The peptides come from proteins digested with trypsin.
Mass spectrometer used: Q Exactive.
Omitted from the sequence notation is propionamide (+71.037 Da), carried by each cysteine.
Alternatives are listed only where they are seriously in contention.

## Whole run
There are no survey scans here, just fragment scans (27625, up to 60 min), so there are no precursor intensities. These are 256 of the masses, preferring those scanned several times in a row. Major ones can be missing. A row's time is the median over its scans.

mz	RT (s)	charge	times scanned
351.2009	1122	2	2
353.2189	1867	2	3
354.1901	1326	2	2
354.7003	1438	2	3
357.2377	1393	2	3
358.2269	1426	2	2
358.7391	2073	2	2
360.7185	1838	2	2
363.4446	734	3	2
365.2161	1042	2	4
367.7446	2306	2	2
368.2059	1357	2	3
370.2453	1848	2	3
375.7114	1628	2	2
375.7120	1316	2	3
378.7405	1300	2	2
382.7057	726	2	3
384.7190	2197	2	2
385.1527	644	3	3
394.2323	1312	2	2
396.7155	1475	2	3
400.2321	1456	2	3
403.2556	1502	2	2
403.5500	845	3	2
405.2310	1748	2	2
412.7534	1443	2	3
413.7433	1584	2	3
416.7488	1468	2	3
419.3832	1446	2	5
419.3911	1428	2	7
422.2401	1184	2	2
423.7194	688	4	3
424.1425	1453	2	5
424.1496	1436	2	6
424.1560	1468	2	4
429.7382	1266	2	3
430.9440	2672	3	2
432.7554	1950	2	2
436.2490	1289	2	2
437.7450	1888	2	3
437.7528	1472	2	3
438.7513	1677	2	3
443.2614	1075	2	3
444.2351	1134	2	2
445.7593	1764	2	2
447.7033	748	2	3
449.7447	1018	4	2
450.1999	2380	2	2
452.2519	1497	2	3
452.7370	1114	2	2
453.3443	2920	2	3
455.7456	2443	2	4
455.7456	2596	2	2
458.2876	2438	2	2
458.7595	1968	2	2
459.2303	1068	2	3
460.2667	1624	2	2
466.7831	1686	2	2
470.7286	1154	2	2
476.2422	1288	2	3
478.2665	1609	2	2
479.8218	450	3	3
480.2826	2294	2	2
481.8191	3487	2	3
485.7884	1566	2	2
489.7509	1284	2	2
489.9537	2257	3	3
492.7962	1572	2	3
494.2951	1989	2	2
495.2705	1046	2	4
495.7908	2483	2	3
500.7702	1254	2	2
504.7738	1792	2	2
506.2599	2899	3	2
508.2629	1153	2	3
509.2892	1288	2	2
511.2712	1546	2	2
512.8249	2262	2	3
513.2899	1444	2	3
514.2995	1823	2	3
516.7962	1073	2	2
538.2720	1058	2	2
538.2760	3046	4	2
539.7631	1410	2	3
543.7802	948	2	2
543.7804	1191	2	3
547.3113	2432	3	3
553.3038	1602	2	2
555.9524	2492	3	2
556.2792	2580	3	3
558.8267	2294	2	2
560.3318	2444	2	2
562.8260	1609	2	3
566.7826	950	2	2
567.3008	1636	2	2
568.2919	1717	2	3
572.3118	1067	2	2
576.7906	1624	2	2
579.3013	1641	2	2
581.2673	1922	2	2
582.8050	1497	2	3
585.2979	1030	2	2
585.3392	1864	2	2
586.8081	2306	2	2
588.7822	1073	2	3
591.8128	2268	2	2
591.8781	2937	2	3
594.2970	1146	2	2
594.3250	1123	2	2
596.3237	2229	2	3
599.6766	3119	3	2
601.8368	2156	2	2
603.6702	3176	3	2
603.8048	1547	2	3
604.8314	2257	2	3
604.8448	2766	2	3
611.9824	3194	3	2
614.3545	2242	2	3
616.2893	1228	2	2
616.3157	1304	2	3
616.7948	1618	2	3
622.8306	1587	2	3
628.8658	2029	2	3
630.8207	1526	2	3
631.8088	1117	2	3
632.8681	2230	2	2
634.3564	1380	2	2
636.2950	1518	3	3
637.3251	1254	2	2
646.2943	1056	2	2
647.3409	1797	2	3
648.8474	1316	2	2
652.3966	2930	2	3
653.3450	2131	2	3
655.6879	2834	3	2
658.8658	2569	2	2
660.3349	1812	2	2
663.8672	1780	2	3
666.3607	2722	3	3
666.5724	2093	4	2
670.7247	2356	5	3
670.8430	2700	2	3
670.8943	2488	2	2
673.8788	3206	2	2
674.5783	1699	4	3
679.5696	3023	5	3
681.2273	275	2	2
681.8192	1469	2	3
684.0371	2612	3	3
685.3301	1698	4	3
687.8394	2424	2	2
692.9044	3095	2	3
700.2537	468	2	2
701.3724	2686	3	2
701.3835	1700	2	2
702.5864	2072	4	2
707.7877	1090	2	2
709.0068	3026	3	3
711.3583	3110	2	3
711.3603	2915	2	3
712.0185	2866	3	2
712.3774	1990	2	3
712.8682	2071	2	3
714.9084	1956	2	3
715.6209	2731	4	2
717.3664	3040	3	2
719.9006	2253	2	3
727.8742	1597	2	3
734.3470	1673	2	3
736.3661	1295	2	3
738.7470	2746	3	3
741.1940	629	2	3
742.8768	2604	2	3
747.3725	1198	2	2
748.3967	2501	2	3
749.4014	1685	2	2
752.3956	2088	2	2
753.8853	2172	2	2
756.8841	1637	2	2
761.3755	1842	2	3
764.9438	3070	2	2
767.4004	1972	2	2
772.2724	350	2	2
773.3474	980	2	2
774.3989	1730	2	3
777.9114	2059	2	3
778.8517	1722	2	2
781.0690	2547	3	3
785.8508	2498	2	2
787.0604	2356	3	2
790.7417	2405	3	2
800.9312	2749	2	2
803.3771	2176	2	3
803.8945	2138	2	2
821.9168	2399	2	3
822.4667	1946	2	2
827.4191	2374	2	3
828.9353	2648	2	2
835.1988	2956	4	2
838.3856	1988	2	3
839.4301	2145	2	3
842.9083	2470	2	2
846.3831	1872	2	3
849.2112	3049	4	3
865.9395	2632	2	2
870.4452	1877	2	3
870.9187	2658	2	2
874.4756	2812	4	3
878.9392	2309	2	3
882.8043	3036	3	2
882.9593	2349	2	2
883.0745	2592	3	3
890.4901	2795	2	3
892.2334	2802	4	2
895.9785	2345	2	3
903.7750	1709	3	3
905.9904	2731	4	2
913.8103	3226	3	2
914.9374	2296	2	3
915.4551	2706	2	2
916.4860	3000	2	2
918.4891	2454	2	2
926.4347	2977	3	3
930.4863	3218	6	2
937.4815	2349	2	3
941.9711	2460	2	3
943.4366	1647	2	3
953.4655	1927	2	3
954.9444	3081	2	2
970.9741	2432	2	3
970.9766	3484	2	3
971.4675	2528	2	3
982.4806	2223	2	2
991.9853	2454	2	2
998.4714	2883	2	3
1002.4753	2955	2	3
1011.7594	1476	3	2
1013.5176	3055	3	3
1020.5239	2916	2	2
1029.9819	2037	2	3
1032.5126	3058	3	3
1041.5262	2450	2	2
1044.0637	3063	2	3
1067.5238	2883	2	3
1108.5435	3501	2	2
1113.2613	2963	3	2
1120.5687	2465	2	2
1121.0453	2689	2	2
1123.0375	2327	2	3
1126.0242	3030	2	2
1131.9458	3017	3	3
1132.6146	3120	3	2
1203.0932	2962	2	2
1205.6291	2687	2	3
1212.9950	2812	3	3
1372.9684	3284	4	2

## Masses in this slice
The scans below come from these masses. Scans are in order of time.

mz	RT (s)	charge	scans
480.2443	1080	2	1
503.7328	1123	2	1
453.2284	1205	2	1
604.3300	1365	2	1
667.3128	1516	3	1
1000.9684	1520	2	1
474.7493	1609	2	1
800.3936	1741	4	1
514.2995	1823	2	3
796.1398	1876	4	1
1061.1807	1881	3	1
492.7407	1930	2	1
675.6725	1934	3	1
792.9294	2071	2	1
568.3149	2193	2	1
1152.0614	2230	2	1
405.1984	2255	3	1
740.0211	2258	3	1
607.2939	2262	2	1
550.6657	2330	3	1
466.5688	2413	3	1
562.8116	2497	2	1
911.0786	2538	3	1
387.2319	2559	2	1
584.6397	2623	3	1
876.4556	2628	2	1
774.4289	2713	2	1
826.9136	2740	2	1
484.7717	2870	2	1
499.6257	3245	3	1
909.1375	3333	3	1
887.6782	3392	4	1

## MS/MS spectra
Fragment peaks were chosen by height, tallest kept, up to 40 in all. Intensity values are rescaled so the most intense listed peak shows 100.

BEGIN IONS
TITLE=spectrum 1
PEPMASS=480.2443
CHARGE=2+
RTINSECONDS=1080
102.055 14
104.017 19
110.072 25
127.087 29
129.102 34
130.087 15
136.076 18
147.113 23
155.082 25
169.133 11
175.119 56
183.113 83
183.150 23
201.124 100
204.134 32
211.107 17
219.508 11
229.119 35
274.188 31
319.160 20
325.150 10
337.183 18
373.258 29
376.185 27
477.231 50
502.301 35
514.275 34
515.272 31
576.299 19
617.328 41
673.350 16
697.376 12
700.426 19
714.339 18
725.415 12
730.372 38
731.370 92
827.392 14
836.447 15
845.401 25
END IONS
Proposed sequence: EVNDEVVR (99%)
Annotated peaks: 175.119 -> y1, 274.188 -> y2, 373.258 -> y3, 502.301 -> y4, 617.328 -> y5, 731.370 -> y6, 229.119 -> b2, 714.339 -> y6-17, 211.107 -> b2-18, 325.150 -> b3-18, 102.055 -> a1, 201.124 -> a2

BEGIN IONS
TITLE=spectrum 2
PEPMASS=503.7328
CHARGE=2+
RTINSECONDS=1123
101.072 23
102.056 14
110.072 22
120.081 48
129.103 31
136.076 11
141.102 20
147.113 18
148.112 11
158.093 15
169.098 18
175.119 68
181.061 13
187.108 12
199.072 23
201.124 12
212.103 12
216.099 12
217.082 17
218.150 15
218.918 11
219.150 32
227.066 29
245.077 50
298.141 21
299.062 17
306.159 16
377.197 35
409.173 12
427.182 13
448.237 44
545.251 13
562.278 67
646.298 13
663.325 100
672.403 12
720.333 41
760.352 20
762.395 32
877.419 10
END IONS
Proposed sequence: EDVTNAAMR (90%)
Annotated peaks: 175.119 -> y1, 306.159 -> y2, 377.197 -> y3, 448.237 -> y4, 562.278 -> y5, 663.325 -> y6, 762.395 -> y7, 877.419 -> y8, 245.077 -> b2, 158.093 -> y1-17, 545.251 -> y5-17, 646.298 -> y6-17, 227.066 -> b2-18, 427.182 -> b4-18, 102.056 -> a1, 217.082 -> a2, 201.124 -> internal VT, 216.099 -> internal TN

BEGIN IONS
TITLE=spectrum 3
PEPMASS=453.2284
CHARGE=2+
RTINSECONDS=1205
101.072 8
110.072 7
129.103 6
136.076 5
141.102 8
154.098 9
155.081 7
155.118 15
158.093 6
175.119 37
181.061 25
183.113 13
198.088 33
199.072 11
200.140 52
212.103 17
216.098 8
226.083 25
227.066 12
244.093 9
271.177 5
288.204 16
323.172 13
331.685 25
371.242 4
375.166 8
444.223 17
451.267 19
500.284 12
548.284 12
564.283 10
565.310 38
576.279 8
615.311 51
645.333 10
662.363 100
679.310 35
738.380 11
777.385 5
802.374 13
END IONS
Proposed sequence: QDPNYLR (99%)
Annotated peaks: 175.119 -> y1, 288.204 -> y2, 451.267 -> y3, 565.310 -> y4, 662.363 -> y5, 331.685 -> y5(2+), 777.385 -> y6, 244.093 -> b2, 158.093 -> y1-17, 271.177 -> y2-17, 548.284 -> y4-17, 645.333 -> y5-17, 323.172 -> y5-17(2+), 226.083 -> b2-18, 227.066 -> b2-17, 101.072 -> a1, 216.098 -> a2, 444.223 -> precursor-18(2+), 212.103 -> internal PN, 375.166 -> internal PNY, 136.076 -> imm(Y)

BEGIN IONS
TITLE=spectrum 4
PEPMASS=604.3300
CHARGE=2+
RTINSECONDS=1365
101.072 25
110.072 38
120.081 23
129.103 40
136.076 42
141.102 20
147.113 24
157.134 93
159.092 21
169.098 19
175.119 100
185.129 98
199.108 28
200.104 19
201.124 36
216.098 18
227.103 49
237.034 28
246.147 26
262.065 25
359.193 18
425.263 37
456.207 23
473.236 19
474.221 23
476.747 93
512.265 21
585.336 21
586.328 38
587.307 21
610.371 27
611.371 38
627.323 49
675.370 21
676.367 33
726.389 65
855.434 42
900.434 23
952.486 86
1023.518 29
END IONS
Proposed sequence: AIAPEVSDHIR (99%)
Annotated peaks: 175.119 -> y1, 425.263 -> y3, 627.323 -> y5, 726.389 -> y6, 855.434 -> y7, 952.486 -> y8, 476.747 -> y8(2+), 1023.518 -> y9, 512.265 -> y9(2+), 185.129 -> b2, 157.134 -> a2, 141.102 -> internal AP-28, 169.098 -> internal AP, 199.108 -> internal PE-28, 227.103 -> internal PE, 110.072 -> imm(H)

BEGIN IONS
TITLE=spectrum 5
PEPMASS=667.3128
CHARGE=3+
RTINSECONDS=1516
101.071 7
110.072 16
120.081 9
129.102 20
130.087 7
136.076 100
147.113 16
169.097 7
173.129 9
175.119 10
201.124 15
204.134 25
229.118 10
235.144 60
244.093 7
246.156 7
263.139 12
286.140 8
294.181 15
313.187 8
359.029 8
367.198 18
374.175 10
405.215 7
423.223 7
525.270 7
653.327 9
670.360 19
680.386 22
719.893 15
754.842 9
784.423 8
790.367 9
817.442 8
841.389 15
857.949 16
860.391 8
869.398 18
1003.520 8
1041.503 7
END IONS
Proposed sequence: VYGTAGTGDHSLGMGASAYGK (99%)
Annotated peaks: 147.113 -> y1, 204.134 -> y2, 367.198 -> y3, 525.270 -> y5, 653.327 -> y7, 841.389 -> y9, 1041.503 -> y11, 754.842 -> y16(2+), 790.367 -> y17(2+), 869.398 -> y19(2+), 263.139 -> b2, 129.102 -> y1-18, 130.087 -> y1-17, 860.391 -> y19-18(2+), 235.144 -> a2, 173.129 -> internal SL-28, 201.124 -> internal SL, 110.072 -> imm(H), 136.076 -> imm(Y)

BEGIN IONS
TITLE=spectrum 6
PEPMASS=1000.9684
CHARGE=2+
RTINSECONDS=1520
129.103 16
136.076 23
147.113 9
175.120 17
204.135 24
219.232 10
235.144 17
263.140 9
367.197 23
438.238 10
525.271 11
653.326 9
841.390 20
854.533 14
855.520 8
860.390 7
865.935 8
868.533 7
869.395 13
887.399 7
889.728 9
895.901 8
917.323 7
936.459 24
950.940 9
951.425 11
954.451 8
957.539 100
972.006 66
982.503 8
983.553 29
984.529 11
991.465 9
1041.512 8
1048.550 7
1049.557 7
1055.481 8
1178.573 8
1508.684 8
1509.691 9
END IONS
Proposed sequence: VYGTAGTGDHSLGMGASAYGK at M+1 (99%)
Annotated peaks: 147.113 -> y1, 204.135 -> y2, 367.197 -> y3, 438.238 -> y4, 525.271 -> y5, 653.326 -> y7, 841.390 -> y9, 1041.512 -> y11, 1178.573 -> y12, 1508.684 -> y16, 869.395 -> y19(2+), 950.940 -> y20(2+), 263.140 -> b2, 129.103 -> y1-18, 936.459 -> y10-18, 860.390 -> y19-18(2+), 235.144 -> a2, 991.465 -> precursor-18(2+), 136.076 -> imm(Y), 1509.691 -> y16 M+1

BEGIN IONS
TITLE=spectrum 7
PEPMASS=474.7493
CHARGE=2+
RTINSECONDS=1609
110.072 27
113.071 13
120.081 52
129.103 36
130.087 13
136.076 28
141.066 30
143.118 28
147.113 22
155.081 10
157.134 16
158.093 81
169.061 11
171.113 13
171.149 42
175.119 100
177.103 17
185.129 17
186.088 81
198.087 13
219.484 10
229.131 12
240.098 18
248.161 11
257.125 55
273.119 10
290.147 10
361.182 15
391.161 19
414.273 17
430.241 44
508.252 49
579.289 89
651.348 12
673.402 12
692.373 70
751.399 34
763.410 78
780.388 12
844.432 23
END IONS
Proposed sequence: NAALAFADR (99%)
Annotated peaks: 175.119 -> y1, 290.147 -> y2, 361.182 -> y3, 508.252 -> y4, 579.289 -> y5, 692.373 -> y6, 763.410 -> y7, 186.088 -> b2, 257.125 -> b3, 273.119 -> y2-17, 169.061 -> b2-17, 240.098 -> b3-17, 158.093 -> a2, 229.131 -> a3, 157.134 -> internal AL-28, 185.129 -> internal AL, 120.081 -> imm(F)

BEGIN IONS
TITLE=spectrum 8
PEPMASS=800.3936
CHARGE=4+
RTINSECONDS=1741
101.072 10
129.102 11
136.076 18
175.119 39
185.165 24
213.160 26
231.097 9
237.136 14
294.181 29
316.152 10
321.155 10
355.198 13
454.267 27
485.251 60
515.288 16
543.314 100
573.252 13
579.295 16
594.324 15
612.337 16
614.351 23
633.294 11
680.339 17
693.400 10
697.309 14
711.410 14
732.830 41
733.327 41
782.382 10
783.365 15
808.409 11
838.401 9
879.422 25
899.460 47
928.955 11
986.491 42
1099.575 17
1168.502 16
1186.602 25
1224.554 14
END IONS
Proposed sequence: VHEQTYSHGEPQAPLTVVGETEQTGTM(ox)VR at M+1 (90%)
Annotated peaks: 175.119 -> y1, 579.295 -> y5, 680.339 -> y6, 808.409 -> y7, 1224.554 -> y11, 237.136 -> b2, 1168.502 -> b10, 697.309 -> b12(2+), 732.830 -> b13(2+), 879.422 -> b16-18(2+), 928.955 -> b17-18(2+), 101.072 -> imm(Q), 136.076 -> imm(Y), 733.327 -> b13(2+) M+1

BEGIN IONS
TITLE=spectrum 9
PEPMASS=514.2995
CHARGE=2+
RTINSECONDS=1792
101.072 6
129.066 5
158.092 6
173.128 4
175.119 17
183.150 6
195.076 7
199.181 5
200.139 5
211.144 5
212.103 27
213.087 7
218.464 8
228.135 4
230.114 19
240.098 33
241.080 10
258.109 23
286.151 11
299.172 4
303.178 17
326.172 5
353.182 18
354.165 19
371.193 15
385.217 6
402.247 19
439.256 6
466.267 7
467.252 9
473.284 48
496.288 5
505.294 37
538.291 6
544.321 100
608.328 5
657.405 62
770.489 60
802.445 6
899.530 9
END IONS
Proposed sequence: QELLAAVGAR (99%)
Annotated peaks: 175.119 -> y1, 303.178 -> y3, 402.247 -> y4, 473.284 -> y5, 544.321 -> y6, 657.405 -> y7, 770.489 -> y8, 899.530 -> y9, 258.109 -> b2, 371.193 -> b3, 158.092 -> y1-17, 286.151 -> y3-17, 385.217 -> y4-17, 240.098 -> b2-18, 241.080 -> b2-17, 353.182 -> b3-18, 354.165 -> b3-17, 466.267 -> b4-18, 467.252 -> b4-17, 538.291 -> b5-17, 101.072 -> a1, 230.114 -> a2, 505.294 -> precursor-18(2+), 129.066 -> internal GA, 228.135 -> internal AVG, 299.172 -> internal AAVG

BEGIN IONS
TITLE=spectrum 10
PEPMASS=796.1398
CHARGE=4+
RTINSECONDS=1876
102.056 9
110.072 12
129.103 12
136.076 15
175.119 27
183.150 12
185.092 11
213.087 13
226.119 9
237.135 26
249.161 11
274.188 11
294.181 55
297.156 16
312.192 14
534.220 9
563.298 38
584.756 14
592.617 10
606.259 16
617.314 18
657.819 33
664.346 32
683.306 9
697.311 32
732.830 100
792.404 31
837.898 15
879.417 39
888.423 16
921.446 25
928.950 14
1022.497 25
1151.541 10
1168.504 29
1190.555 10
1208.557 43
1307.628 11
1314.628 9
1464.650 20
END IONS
Proposed sequence: VHEQTYSHGEPQAPLTVVGETEQTGTMVR (99%)
Annotated peaks: 175.119 -> y1, 274.188 -> y2, 563.298 -> y5, 664.346 -> y6, 792.404 -> y7, 921.446 -> y8, 1022.497 -> y9, 1151.541 -> y10, 1208.557 -> y11, 1307.628 -> y12, 237.135 -> b2, 1168.504 -> b10, 584.756 -> b10(2+), 697.311 -> b12(2+), 1464.650 -> b13, 732.830 -> b13(2+), 837.898 -> b15(2+), 888.423 -> b16(2+), 592.617 -> b16(3+), 1190.555 -> y11-18, 879.417 -> b16-18(2+), 928.950 -> b17-18(2+), 226.119 -> internal PQ, 294.181 -> internal PLT-18, 297.156 -> internal PQA, 312.192 -> internal PLT, 102.056 -> imm(E), 110.072 -> imm(H), 136.076 -> imm(Y)

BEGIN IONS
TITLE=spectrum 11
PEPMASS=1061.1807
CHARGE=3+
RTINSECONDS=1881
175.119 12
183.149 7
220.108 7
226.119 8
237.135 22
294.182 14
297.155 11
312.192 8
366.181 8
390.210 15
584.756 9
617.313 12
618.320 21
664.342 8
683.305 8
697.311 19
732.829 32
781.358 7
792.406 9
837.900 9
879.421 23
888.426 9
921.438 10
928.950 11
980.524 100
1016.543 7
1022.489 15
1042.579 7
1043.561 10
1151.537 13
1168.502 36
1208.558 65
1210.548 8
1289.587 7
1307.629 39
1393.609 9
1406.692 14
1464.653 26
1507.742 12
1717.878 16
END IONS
The same neutral mass as scan 10, in a different charge state and at about the same time. Shared peaks include scan 10's y1, y6, y7, y8, y9, y10, y11 and y12.
Proposed sequence: VHEQTYSHGEPQAPLTVVGETEQTGTMVR (99%)
Annotated peaks: 175.119 -> y1, 664.342 -> y6, 792.406 -> y7, 921.438 -> y8, 1022.489 -> y9, 1151.537 -> y10, 1208.558 -> y11, 1307.629 -> y12, 1406.692 -> y13, 1507.742 -> y14, 1717.878 -> y16, 237.135 -> b2, 366.181 -> b3, 1168.502 -> b10, 584.756 -> b10(2+), 1393.609 -> b12, 697.311 -> b12(2+), 1464.653 -> b13, 732.829 -> b13(2+), 781.358 -> b14(2+), 837.900 -> b15(2+), 888.426 -> b16(2+), 879.421 -> b16-18(2+), 928.950 -> b17-18(2+), 226.119 -> internal PQ, 294.182 -> internal PLT-18, 297.155 -> internal PQA, 312.192 -> internal PLT

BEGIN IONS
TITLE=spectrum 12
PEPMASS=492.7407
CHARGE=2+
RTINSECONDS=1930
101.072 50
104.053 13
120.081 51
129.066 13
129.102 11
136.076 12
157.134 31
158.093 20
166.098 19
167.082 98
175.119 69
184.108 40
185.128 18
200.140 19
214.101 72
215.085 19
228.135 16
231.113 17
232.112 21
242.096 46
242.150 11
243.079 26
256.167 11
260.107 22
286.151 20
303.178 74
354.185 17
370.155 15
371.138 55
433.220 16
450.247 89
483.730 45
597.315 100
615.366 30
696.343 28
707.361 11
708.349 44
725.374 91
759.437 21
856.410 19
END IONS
Proposed sequence: QMQFFGAR (99%)
Annotated peaks: 175.119 -> y1, 303.178 -> y3, 450.247 -> y4, 597.315 -> y5, 725.374 -> y6, 856.410 -> y7, 260.107 -> b2, 158.093 -> y1-17, 286.151 -> y3-17, 433.220 -> y4-17, 708.349 -> y6-17, 242.096 -> b2-18, 243.079 -> b2-17, 370.155 -> b3-18, 371.138 -> b3-17, 101.072 -> a1, 232.112 -> a2, 483.730 -> precursor-18(2+), 129.066 -> internal GA, 104.053 -> imm(M), 120.081 -> imm(F)

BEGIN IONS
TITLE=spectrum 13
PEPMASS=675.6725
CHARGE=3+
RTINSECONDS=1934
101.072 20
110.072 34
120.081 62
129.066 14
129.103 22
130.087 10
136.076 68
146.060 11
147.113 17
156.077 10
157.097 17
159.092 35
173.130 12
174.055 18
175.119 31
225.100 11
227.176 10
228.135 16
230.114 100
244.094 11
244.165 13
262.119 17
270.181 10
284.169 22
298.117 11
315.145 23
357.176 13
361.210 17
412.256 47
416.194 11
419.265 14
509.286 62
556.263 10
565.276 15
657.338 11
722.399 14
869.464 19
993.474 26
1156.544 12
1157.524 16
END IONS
Proposed sequence: AGDALHGSLNGYFNVPQHK (99%)
Annotated peaks: 147.113 -> y1, 284.169 -> y2, 509.286 -> y4, 722.399 -> y6, 869.464 -> y7, 129.066 -> b2, 244.094 -> b3, 565.276 -> b6, 993.474 -> b11, 1156.544 -> b12, 129.103 -> y1-18, 130.087 -> y1-17, 101.072 -> a2, 228.135 -> internal LN, 262.119 -> internal FN, 357.176 -> internal GDAL, 110.072 -> imm(H), 120.081 -> imm(F), 136.076 -> imm(Y)

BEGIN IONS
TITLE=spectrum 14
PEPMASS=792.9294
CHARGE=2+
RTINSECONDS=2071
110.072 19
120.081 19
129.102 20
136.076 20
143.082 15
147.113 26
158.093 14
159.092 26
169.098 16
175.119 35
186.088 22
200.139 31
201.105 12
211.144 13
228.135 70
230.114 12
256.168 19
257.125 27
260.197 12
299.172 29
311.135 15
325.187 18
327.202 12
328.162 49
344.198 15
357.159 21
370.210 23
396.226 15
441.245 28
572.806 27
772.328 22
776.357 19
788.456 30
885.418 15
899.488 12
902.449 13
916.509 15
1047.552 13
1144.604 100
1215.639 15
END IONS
Proposed sequence: AAINAPMQGTAADIIK (99%)
Annotated peaks: 147.113 -> y1, 260.197 -> y2, 788.456 -> y8, 916.509 -> y9, 1047.552 -> y10, 1144.604 -> y11, 572.806 -> y11(2+), 1215.639 -> y12, 143.082 -> b2, 256.168 -> b3, 370.210 -> b4, 441.245 -> b5, 129.102 -> y1-18, 899.488 -> y9-17, 230.114 -> internal GTA, 299.172 -> internal AIN, 357.159 -> internal PMQ, 396.226 -> internal INAP

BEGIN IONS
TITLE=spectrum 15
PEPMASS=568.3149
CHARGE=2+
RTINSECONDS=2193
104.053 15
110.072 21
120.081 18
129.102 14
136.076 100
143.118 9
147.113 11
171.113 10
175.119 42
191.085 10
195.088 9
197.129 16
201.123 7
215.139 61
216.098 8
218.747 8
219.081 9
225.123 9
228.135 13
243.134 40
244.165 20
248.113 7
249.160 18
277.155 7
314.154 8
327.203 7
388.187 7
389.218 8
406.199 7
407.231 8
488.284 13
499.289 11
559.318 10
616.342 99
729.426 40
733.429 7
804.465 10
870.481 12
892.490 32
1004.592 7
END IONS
Proposed sequence: MSLAVNIYPK (98%)
Annotated peaks: 147.113 -> y1, 244.165 -> y2, 407.231 -> y3, 733.429 -> y6, 804.465 -> y7, 219.081 -> b2, 129.102 -> y1-18, 314.154 -> b3-18, 191.085 -> a2, 327.203 -> internal VNI, 104.053 -> imm(M), 136.076 -> imm(Y)
Another precursor seems to contribute: ELYLGAVVDR, charge 2, m/z 567.81; its peaks: 175.119 -> y1, 243.134 -> b2, 389.218 -> y3, 406.199 -> b3, 488.284 -> y4, 616.342 -> y6, 729.426 -> y7, 892.490 -> y8

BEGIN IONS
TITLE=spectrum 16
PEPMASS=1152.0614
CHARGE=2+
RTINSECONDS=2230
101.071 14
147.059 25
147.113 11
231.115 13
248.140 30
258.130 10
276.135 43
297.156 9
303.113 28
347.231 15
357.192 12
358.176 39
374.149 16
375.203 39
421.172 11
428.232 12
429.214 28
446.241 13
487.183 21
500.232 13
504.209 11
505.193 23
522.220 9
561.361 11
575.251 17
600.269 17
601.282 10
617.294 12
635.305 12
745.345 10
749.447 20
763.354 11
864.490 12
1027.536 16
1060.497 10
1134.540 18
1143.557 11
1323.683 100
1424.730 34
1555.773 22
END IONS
Proposed sequence: QFVACQMTPAQYDSTTLTVK (99%)
Annotated peaks: 147.113 -> y1, 347.231 -> y3, 561.361 -> y5, 749.447 -> y7, 1027.536 -> y9, 1323.683 -> y12, 1424.730 -> y13, 1555.773 -> y14, 276.135 -> b2, 375.203 -> b3, 446.241 -> b4, 357.192 -> b3-18, 358.176 -> b3-17, 428.232 -> b4-18, 429.214 -> b4-17, 101.071 -> a1, 248.140 -> a2, 297.156 -> internal PAQ, 303.113 -> internal CQ, 374.149 -> internal ACQ, 505.193 -> internal ACQM, 575.251 -> internal PAQYD

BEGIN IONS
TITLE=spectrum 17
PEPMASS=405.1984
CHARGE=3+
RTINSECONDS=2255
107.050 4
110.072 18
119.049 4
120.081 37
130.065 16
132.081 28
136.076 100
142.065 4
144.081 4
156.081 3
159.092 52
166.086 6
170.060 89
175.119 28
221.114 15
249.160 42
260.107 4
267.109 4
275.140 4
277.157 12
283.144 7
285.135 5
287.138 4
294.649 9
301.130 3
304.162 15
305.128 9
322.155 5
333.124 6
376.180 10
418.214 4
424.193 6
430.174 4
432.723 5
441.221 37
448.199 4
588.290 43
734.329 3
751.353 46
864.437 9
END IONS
Proposed sequence: WYLYFHER (99%)
Annotated peaks: 175.119 -> y1, 304.162 -> y2, 441.221 -> y3, 221.114 -> y3(2+), 588.290 -> y4, 294.649 -> y4(2+), 751.353 -> y5, 376.180 -> y5(2+), 864.437 -> y6, 432.723 -> y6(2+), 287.138 -> y2-17, 424.193 -> y3-17, 734.329 -> y5-17, 322.155 -> a2, 249.160 -> internal YL-28, 267.109 -> internal HE, 277.157 -> internal YL, 285.135 -> internal FH, 448.199 -> internal YFH, 110.072 -> imm(H), 120.081 -> imm(F), 136.076 -> imm(Y), 159.092 -> imm(W)

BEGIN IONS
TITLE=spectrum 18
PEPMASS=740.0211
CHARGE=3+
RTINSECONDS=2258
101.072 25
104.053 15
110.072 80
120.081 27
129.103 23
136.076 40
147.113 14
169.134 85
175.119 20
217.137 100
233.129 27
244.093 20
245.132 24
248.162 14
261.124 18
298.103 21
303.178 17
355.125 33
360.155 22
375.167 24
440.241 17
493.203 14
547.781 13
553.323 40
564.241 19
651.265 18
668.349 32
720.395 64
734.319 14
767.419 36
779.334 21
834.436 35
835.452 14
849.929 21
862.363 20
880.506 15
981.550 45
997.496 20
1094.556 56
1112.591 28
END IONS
Proposed sequence: IMPEHEASQTPYNPFDLTK (90%)
Annotated peaks: 147.113 -> y1, 248.162 -> y2, 720.395 -> y6, 834.436 -> y7, 997.496 -> y8, 1094.556 -> y9, 547.781 -> y9(2+), 245.132 -> b2, 129.103 -> y1-18, 217.137 -> a2, 233.129 -> internal PY-28, 261.124 -> internal PY, 360.155 -> internal PFD, 375.167 -> internal PYN, 493.203 -> internal PEHE, 564.241 -> internal PEHEA, 734.319 -> internal PYNPFD, 101.072 -> imm(Q), 104.053 -> imm(M), 110.072 -> imm(H), 120.081 -> imm(F), 136.076 -> imm(Y)

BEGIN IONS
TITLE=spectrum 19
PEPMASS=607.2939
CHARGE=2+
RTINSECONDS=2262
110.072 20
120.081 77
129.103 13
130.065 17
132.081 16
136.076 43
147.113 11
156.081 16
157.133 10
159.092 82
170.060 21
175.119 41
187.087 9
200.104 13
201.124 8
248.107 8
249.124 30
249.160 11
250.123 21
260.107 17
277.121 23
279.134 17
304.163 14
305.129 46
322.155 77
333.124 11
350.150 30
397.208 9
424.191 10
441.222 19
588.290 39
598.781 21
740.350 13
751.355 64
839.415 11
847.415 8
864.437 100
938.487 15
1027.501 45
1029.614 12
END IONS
The same neutral mass as scan 17, at another charge and at about the same time. The peaks in common include that scan's y1, y2, y3, y4, y5 and y6.
Proposed sequence: WYLYFHER (99%)
Annotated peaks: 175.119 -> y1, 304.163 -> y2, 441.222 -> y3, 588.290 -> y4, 751.355 -> y5, 864.437 -> y6, 1027.501 -> y7, 350.150 -> b2, 424.191 -> y3-17, 847.415 -> y6-17, 322.155 -> a2, 598.781 -> precursor-17(2+), 110.072 -> imm(H), 120.081 -> imm(F), 136.076 -> imm(Y), 159.092 -> imm(W)

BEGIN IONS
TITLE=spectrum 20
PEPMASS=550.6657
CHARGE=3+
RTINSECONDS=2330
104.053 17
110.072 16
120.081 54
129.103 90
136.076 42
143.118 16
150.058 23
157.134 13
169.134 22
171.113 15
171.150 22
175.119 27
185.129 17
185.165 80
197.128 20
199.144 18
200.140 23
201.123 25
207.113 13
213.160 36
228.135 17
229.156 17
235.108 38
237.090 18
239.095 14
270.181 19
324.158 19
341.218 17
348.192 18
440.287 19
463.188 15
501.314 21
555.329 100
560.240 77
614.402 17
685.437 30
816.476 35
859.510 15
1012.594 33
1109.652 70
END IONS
Proposed sequence: VLEAKPPVMALNIVR (99%)
Annotated peaks: 175.119 -> y1, 501.314 -> y4, 614.402 -> y5, 685.437 -> y6, 816.476 -> y7, 1012.594 -> y9, 1109.652 -> y10, 555.329 -> y10(2+), 213.160 -> b2, 185.165 -> a2, 341.218 -> internal LNI, 440.287 -> internal LNIV, 104.053 -> imm(M)

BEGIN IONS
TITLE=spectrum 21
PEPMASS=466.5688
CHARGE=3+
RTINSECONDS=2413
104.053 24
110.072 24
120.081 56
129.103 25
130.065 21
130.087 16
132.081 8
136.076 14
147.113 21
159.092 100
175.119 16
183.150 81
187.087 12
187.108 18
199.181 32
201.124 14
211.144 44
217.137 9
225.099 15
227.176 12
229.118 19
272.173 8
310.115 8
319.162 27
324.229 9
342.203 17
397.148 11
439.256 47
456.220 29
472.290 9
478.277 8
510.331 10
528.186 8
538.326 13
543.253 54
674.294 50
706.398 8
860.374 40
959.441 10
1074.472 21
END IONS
Proposed sequence: PLLDVWMSHGDK (99%)
Annotated peaks: 147.113 -> y1, 319.162 -> y3, 456.220 -> y4, 543.253 -> y5, 674.294 -> y6, 860.374 -> y7, 959.441 -> y8, 1074.472 -> y9, 211.144 -> b2, 324.229 -> b3, 439.256 -> b4, 538.326 -> b5, 129.103 -> y1-18, 130.087 -> y1-17, 706.398 -> b6-18, 183.150 -> a2, 510.331 -> a5, 199.181 -> internal LL-28, 201.124 -> internal LD-28, 225.099 -> internal SH, 227.176 -> internal LL, 229.118 -> internal LD, 310.115 -> internal HGD, 342.203 -> internal LLD, 397.148 -> internal SHGD, 104.053 -> imm(M), 110.072 -> imm(H), 159.092 -> imm(W)

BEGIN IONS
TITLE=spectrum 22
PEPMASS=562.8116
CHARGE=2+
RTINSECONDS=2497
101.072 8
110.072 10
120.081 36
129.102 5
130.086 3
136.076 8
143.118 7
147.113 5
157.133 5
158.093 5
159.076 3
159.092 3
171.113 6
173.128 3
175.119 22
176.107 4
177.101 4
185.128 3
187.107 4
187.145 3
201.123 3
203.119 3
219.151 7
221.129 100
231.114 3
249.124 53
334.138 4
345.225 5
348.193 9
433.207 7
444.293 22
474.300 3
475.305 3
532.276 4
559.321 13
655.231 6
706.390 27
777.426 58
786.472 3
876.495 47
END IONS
Proposed sequence: TFVAFDVVAR (99%)
Annotated peaks: 175.119 -> y1, 345.225 -> y3, 444.293 -> y4, 559.321 -> y5, 706.390 -> y6, 777.426 -> y7, 876.495 -> y8, 249.124 -> b2, 348.193 -> b3, 158.093 -> y1-17, 231.114 -> b2-18, 221.129 -> a2, 143.118 -> internal VA-28, 171.113 -> internal VA, 334.138 -> internal AFD, 433.207 -> internal VAFD, 120.081 -> imm(F)

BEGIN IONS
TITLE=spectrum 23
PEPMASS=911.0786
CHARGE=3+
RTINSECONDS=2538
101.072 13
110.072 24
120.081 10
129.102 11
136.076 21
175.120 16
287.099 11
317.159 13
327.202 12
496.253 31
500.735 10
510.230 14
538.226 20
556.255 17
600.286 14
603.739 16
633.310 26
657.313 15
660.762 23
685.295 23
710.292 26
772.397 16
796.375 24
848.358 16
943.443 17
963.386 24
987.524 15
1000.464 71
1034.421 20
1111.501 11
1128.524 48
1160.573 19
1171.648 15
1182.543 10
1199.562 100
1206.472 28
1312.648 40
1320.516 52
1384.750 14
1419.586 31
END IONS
Proposed sequence: ADVDHFYDAGDNVIAQGFYHGTYR (99%)
Annotated peaks: 175.120 -> y1, 496.253 -> y4, 633.310 -> y5, 317.159 -> y5(2+), 796.375 -> y6, 943.443 -> y7, 1000.464 -> y8, 500.735 -> y8(2+), 1128.524 -> y9, 1199.562 -> y10, 600.286 -> y10(2+), 1312.648 -> y11, 538.226 -> b5, 685.295 -> b6, 848.358 -> b7, 963.386 -> b8, 1034.421 -> b9, 1206.472 -> b11, 603.739 -> b11(2+), 1320.516 -> b12, 660.762 -> b12(2+), 1419.586 -> b13, 710.292 -> b13(2+), 1111.501 -> y9-17, 556.255 -> y9-17(2+), 1182.543 -> y10-17, 510.230 -> a5, 287.099 -> internal GDN, 327.202 -> internal NVI, 101.072 -> imm(Q), 110.072 -> imm(H), 120.081 -> imm(F), 136.076 -> imm(Y)

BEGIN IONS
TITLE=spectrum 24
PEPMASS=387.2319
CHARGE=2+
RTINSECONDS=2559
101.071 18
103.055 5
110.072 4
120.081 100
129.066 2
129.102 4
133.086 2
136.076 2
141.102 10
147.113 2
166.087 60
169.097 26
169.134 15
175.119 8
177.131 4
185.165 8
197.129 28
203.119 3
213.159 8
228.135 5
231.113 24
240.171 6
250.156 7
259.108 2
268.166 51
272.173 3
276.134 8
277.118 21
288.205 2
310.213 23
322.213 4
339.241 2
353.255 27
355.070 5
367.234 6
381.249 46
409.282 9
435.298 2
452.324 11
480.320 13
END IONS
Proposed sequence: APVIVQF (95%)
Annotated peaks: 166.087 -> y1, 169.097 -> b2, 268.166 -> b3, 381.249 -> b4, 480.320 -> b5, 276.134 -> y2-18, 277.118 -> y2-17, 250.156 -> b3-18, 141.102 -> a2, 240.171 -> a3, 353.255 -> a4, 452.324 -> a5, 169.134 -> internal PV-28, 185.165 -> internal VI-28, 197.129 -> internal PV, 213.159 -> internal VI, 228.135 -> internal VQ, 310.213 -> internal PVI, 409.282 -> internal PVIV, 101.071 -> imm(Q), 120.081 -> imm(F)

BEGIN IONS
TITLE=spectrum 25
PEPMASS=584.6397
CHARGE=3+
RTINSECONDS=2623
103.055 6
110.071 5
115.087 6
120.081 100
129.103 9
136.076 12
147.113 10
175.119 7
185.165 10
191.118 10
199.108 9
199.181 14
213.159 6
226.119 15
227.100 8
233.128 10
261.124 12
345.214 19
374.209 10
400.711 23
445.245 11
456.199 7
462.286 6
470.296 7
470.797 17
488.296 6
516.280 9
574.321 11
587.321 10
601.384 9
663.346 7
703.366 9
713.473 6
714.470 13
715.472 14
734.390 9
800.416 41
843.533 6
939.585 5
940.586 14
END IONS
Proposed sequence: FAPYLAAAFPETQPTK (90%)
Annotated peaks: 147.113 -> y1, 345.214 -> y3, 574.321 -> y5, 703.366 -> y6, 800.416 -> y7, 400.711 -> y7(2+), 663.346 -> b6, 734.390 -> b7, 129.103 -> y1-18, 191.118 -> a2, 199.108 -> internal PT, 226.119 -> internal QP, 233.128 -> internal PY-28, 261.124 -> internal PY, 374.209 -> internal PYL, 445.245 -> internal APYL, 516.280 -> internal PYLAA, 587.321 -> internal PYLAAA, 120.081 -> imm(F), 136.076 -> imm(Y)

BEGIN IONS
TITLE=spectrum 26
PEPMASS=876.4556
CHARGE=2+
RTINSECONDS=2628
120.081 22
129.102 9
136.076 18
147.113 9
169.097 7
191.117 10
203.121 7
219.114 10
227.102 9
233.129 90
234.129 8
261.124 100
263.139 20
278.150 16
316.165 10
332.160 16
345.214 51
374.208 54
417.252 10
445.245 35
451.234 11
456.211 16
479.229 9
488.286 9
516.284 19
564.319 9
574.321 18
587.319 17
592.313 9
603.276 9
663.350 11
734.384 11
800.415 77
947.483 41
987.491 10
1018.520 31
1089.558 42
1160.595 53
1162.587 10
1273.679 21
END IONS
The same neutral mass as scan 25, at another charge and at about the same time. Recurring here: scan 25's b6, b7, y1, y3, y5 and y7.
Proposed sequence: FAPYLAAAFPETQPTK (99%)
Annotated peaks: 147.113 -> y1, 345.214 -> y3, 574.321 -> y5, 800.415 -> y7, 947.483 -> y8, 1018.520 -> y9, 1089.558 -> y10, 1160.595 -> y11, 1273.679 -> y12, 219.114 -> b2, 316.165 -> b3, 479.229 -> b4, 592.313 -> b5, 663.350 -> b6, 734.384 -> b7, 129.102 -> y1-18, 191.117 -> a2, 451.234 -> a4, 564.319 -> a5, 169.097 -> internal AP, 227.102 -> internal PE, 233.129 -> internal PY-28, 261.124 -> internal PY, 332.160 -> internal APY, 374.208 -> internal PYL, 445.245 -> internal APYL, 456.211 -> internal PETQ, 516.284 -> internal PYLAA, 587.319 -> internal PYLAAA, 120.081 -> imm(F), 136.076 -> imm(Y)

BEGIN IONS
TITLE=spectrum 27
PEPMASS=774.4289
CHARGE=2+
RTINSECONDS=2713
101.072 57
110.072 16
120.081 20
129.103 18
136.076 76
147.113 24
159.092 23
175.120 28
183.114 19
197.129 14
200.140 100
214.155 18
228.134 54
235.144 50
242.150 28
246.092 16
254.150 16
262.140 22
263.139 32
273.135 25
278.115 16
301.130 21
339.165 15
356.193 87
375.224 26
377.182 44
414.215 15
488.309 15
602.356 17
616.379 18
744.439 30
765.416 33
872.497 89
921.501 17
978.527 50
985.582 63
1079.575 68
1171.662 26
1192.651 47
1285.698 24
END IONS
Proposed sequence: NLQLTGGVYNILDK (99%)
Annotated peaks: 147.113 -> y1, 262.140 -> y2, 375.224 -> y3, 488.309 -> y4, 602.356 -> y5, 765.416 -> y6, 921.501 -> y8, 978.527 -> y9, 1079.575 -> y10, 1192.651 -> y11, 228.134 -> b2, 356.193 -> b3, 129.103 -> y1-18, 339.165 -> b3-17, 200.140 -> a2, 214.155 -> internal LQ-28, 235.144 -> internal VY-28, 242.150 -> internal LQ, 263.139 -> internal VY, 278.115 -> internal YN, 377.182 -> internal VYN, 101.072 -> imm(Q), 136.076 -> imm(Y)

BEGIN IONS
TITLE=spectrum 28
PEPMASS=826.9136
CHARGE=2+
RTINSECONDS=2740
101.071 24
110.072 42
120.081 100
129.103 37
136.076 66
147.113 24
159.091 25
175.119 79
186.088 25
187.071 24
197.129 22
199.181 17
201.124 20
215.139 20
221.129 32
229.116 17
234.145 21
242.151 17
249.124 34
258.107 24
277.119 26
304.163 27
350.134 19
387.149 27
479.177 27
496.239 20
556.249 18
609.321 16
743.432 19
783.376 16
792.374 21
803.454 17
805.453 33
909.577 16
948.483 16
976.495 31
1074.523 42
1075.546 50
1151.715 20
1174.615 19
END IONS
Proposed sequence: SDFEVVAINDLTDSK (90%)
Annotated peaks: 147.113 -> y1, 234.145 -> y2, 792.374 -> y7, 976.495 -> y9, 1075.546 -> y10, 1174.615 -> y11, 783.376 -> y14(2+), 350.134 -> b3, 479.177 -> b4, 129.103 -> y1-18, 120.081 -> imm(F)

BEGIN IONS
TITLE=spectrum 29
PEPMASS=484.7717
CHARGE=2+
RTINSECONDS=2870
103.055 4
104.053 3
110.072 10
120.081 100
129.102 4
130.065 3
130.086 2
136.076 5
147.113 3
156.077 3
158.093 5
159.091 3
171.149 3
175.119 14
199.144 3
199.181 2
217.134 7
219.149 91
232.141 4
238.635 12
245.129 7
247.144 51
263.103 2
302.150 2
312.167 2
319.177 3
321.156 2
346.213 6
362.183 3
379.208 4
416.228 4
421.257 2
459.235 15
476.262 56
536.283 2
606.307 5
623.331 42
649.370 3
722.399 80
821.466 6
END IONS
Proposed sequence: FVVFPFGR (99%)
Annotated peaks: 175.119 -> y1, 232.141 -> y2, 379.208 -> y3, 476.262 -> y4, 238.635 -> y4(2+), 623.331 -> y5, 312.167 -> y5(2+), 722.399 -> y6, 821.466 -> y7, 247.144 -> b2, 346.213 -> b3, 158.093 -> y1-17, 362.183 -> y3-17, 459.235 -> y4-17, 606.307 -> y5-17, 219.149 -> a2, 171.149 -> internal VV-28, 199.144 -> internal VV, 217.134 -> internal FP-28, 245.129 -> internal FP, 302.150 -> internal PFG, 120.081 -> imm(F)

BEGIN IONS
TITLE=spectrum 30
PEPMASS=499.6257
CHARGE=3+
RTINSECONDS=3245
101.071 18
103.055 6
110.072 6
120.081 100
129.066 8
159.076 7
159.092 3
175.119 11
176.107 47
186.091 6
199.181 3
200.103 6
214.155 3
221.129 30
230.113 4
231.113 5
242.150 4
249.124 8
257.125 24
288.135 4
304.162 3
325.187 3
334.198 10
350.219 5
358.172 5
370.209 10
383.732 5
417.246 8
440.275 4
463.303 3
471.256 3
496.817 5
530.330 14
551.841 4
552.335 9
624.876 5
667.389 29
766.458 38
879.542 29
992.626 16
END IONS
Proposed sequence: FTGAQLIVHLLER (99%)
Annotated peaks: 175.119 -> y1, 304.162 -> y2, 417.246 -> y3, 530.330 -> y4, 667.389 -> y5, 334.198 -> y5(2+), 766.458 -> y6, 383.732 -> y6(2+), 879.542 -> y7, 440.275 -> y7(2+), 992.626 -> y8, 496.817 -> y8(2+), 624.876 -> y11(2+), 249.124 -> b2, 551.841 -> y9-18(2+), 552.335 -> y9-17(2+), 231.113 -> b2-18, 288.135 -> b3-18, 221.129 -> a2, 129.066 -> internal GA, 159.076 -> internal TG, 200.103 -> internal AQ, 214.155 -> internal QL-28, 230.113 -> internal TGA, 242.150 -> internal QL, 257.125 -> internal GAQ, 350.219 -> internal IVH, 358.172 -> internal TGAQ, 370.209 -> internal GAQL, 463.303 -> internal LIVH, 101.071 -> imm(Q), 110.072 -> imm(H), 120.081 -> imm(F)

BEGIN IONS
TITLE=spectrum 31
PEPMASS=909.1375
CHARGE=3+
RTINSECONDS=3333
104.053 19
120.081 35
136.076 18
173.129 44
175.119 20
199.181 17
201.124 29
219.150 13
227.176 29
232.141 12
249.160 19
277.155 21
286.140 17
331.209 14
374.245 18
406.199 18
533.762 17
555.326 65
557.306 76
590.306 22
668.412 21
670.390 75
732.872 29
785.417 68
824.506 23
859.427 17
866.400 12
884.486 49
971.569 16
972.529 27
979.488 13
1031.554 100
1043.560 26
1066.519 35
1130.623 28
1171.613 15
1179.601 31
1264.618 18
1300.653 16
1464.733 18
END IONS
Proposed sequence: TVGITEHAQELLGDMVFVDLPEVGR (99%)
Annotated peaks: 175.119 -> y1, 232.141 -> y2, 331.209 -> y3, 557.306 -> y5, 670.390 -> y6, 785.417 -> y7, 884.486 -> y8, 1031.554 -> y9, 1130.623 -> y10, 201.124 -> b2, 1066.519 -> b10, 533.762 -> b10(2+), 1179.601 -> b11, 590.306 -> b11(2+), 1464.733 -> b14, 732.872 -> b14(2+), 173.129 -> a2, 199.181 -> internal LL-28, 227.176 -> internal LL, 286.140 -> internal LGD, 104.053 -> imm(M), 120.081 -> imm(F)

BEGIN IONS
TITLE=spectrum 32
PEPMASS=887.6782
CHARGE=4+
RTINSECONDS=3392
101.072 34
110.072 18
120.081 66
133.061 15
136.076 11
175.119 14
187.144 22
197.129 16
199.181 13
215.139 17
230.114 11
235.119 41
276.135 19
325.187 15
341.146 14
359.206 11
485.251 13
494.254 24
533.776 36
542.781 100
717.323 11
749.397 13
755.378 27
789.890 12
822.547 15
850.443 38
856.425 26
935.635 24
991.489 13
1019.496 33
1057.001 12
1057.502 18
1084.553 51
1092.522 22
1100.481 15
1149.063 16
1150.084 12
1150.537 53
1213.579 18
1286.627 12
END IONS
Proposed sequence: LTQSNSEDVFQLAMNAFAHEIDPHTNYLSPR at M+2 (85%)
Annotated peaks: 175.119 -> y1, 359.206 -> y3, 749.397 -> y6, 850.443 -> y7, 494.254 -> y8(2+), 1084.553 -> y9, 542.781 -> y9(2+), 789.890 -> y13(2+), 991.489 -> y17(2+), 1057.001 -> y18(2+), 1092.522 -> y19(2+), 1149.063 -> y20(2+), 1286.627 -> y22(2+), 215.139 -> b2, 485.251 -> y8-18(2+), 533.776 -> y9-18(2+), 197.129 -> b2-18, 325.187 -> b3-18, 187.144 -> a2, 230.114 -> internal TQ, 235.119 -> internal PH, 276.135 -> internal FQ, 101.072 -> imm(Q), 110.072 -> imm(H), 120.081 -> imm(F), 136.076 -> imm(Y), 1057.502 -> y18(2+) M+1

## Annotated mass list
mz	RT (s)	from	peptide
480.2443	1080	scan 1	EVNDEVVR
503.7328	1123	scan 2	EDVTNAAMR
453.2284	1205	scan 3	QDPNYLR
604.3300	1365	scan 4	AIAPEVSDHIR
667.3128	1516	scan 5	VYGTAGTGDHSLGMGASAYGK
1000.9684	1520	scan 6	VYGTAGTGDHSLGMGASAYGK at M+1
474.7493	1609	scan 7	NAALAFADR
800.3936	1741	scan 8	VHEQTYSHGEPQAPLTVVGETEQTGTM(ox)VR at M+1
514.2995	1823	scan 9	QELLAAVGAR
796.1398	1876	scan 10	VHEQTYSHGEPQAPLTVVGETEQTGTMVR
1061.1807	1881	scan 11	VHEQTYSHGEPQAPLTVVGETEQTGTMVR
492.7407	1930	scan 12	QMQFFGAR
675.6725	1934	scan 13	AGDALHGSLNGYFNVPQHK
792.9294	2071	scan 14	AAINAPMQGTAADIIK
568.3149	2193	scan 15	MSLAVNIYPK
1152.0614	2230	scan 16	QFVACQMTPAQYDSTTLTVK
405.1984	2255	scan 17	WYLYFHER
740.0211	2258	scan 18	IMPEHEASQTPYNPFDLTK
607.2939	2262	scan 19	WYLYFHER
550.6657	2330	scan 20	VLEAKPPVMALNIVR
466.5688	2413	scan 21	PLLDVWMSHGDK
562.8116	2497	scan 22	TFVAFDVVAR
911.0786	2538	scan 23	ADVDHFYDAGDNVIAQGFYHGTYR
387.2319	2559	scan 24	APVIVQF
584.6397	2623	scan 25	FAPYLAAAFPETQPTK
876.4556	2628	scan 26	FAPYLAAAFPETQPTK
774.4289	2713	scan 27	NLQLTGGVYNILDK
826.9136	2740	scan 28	SDFEVVAINDLTDSK
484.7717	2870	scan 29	FVVFPFGR
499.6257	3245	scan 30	FTGAQLIVHLLER
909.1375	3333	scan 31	TVGITEHAQELLGDMVFVDLPEVGR
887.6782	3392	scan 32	LTQSNSEDVFQLAMNAFAHEIDPHTNYLSPR at M+2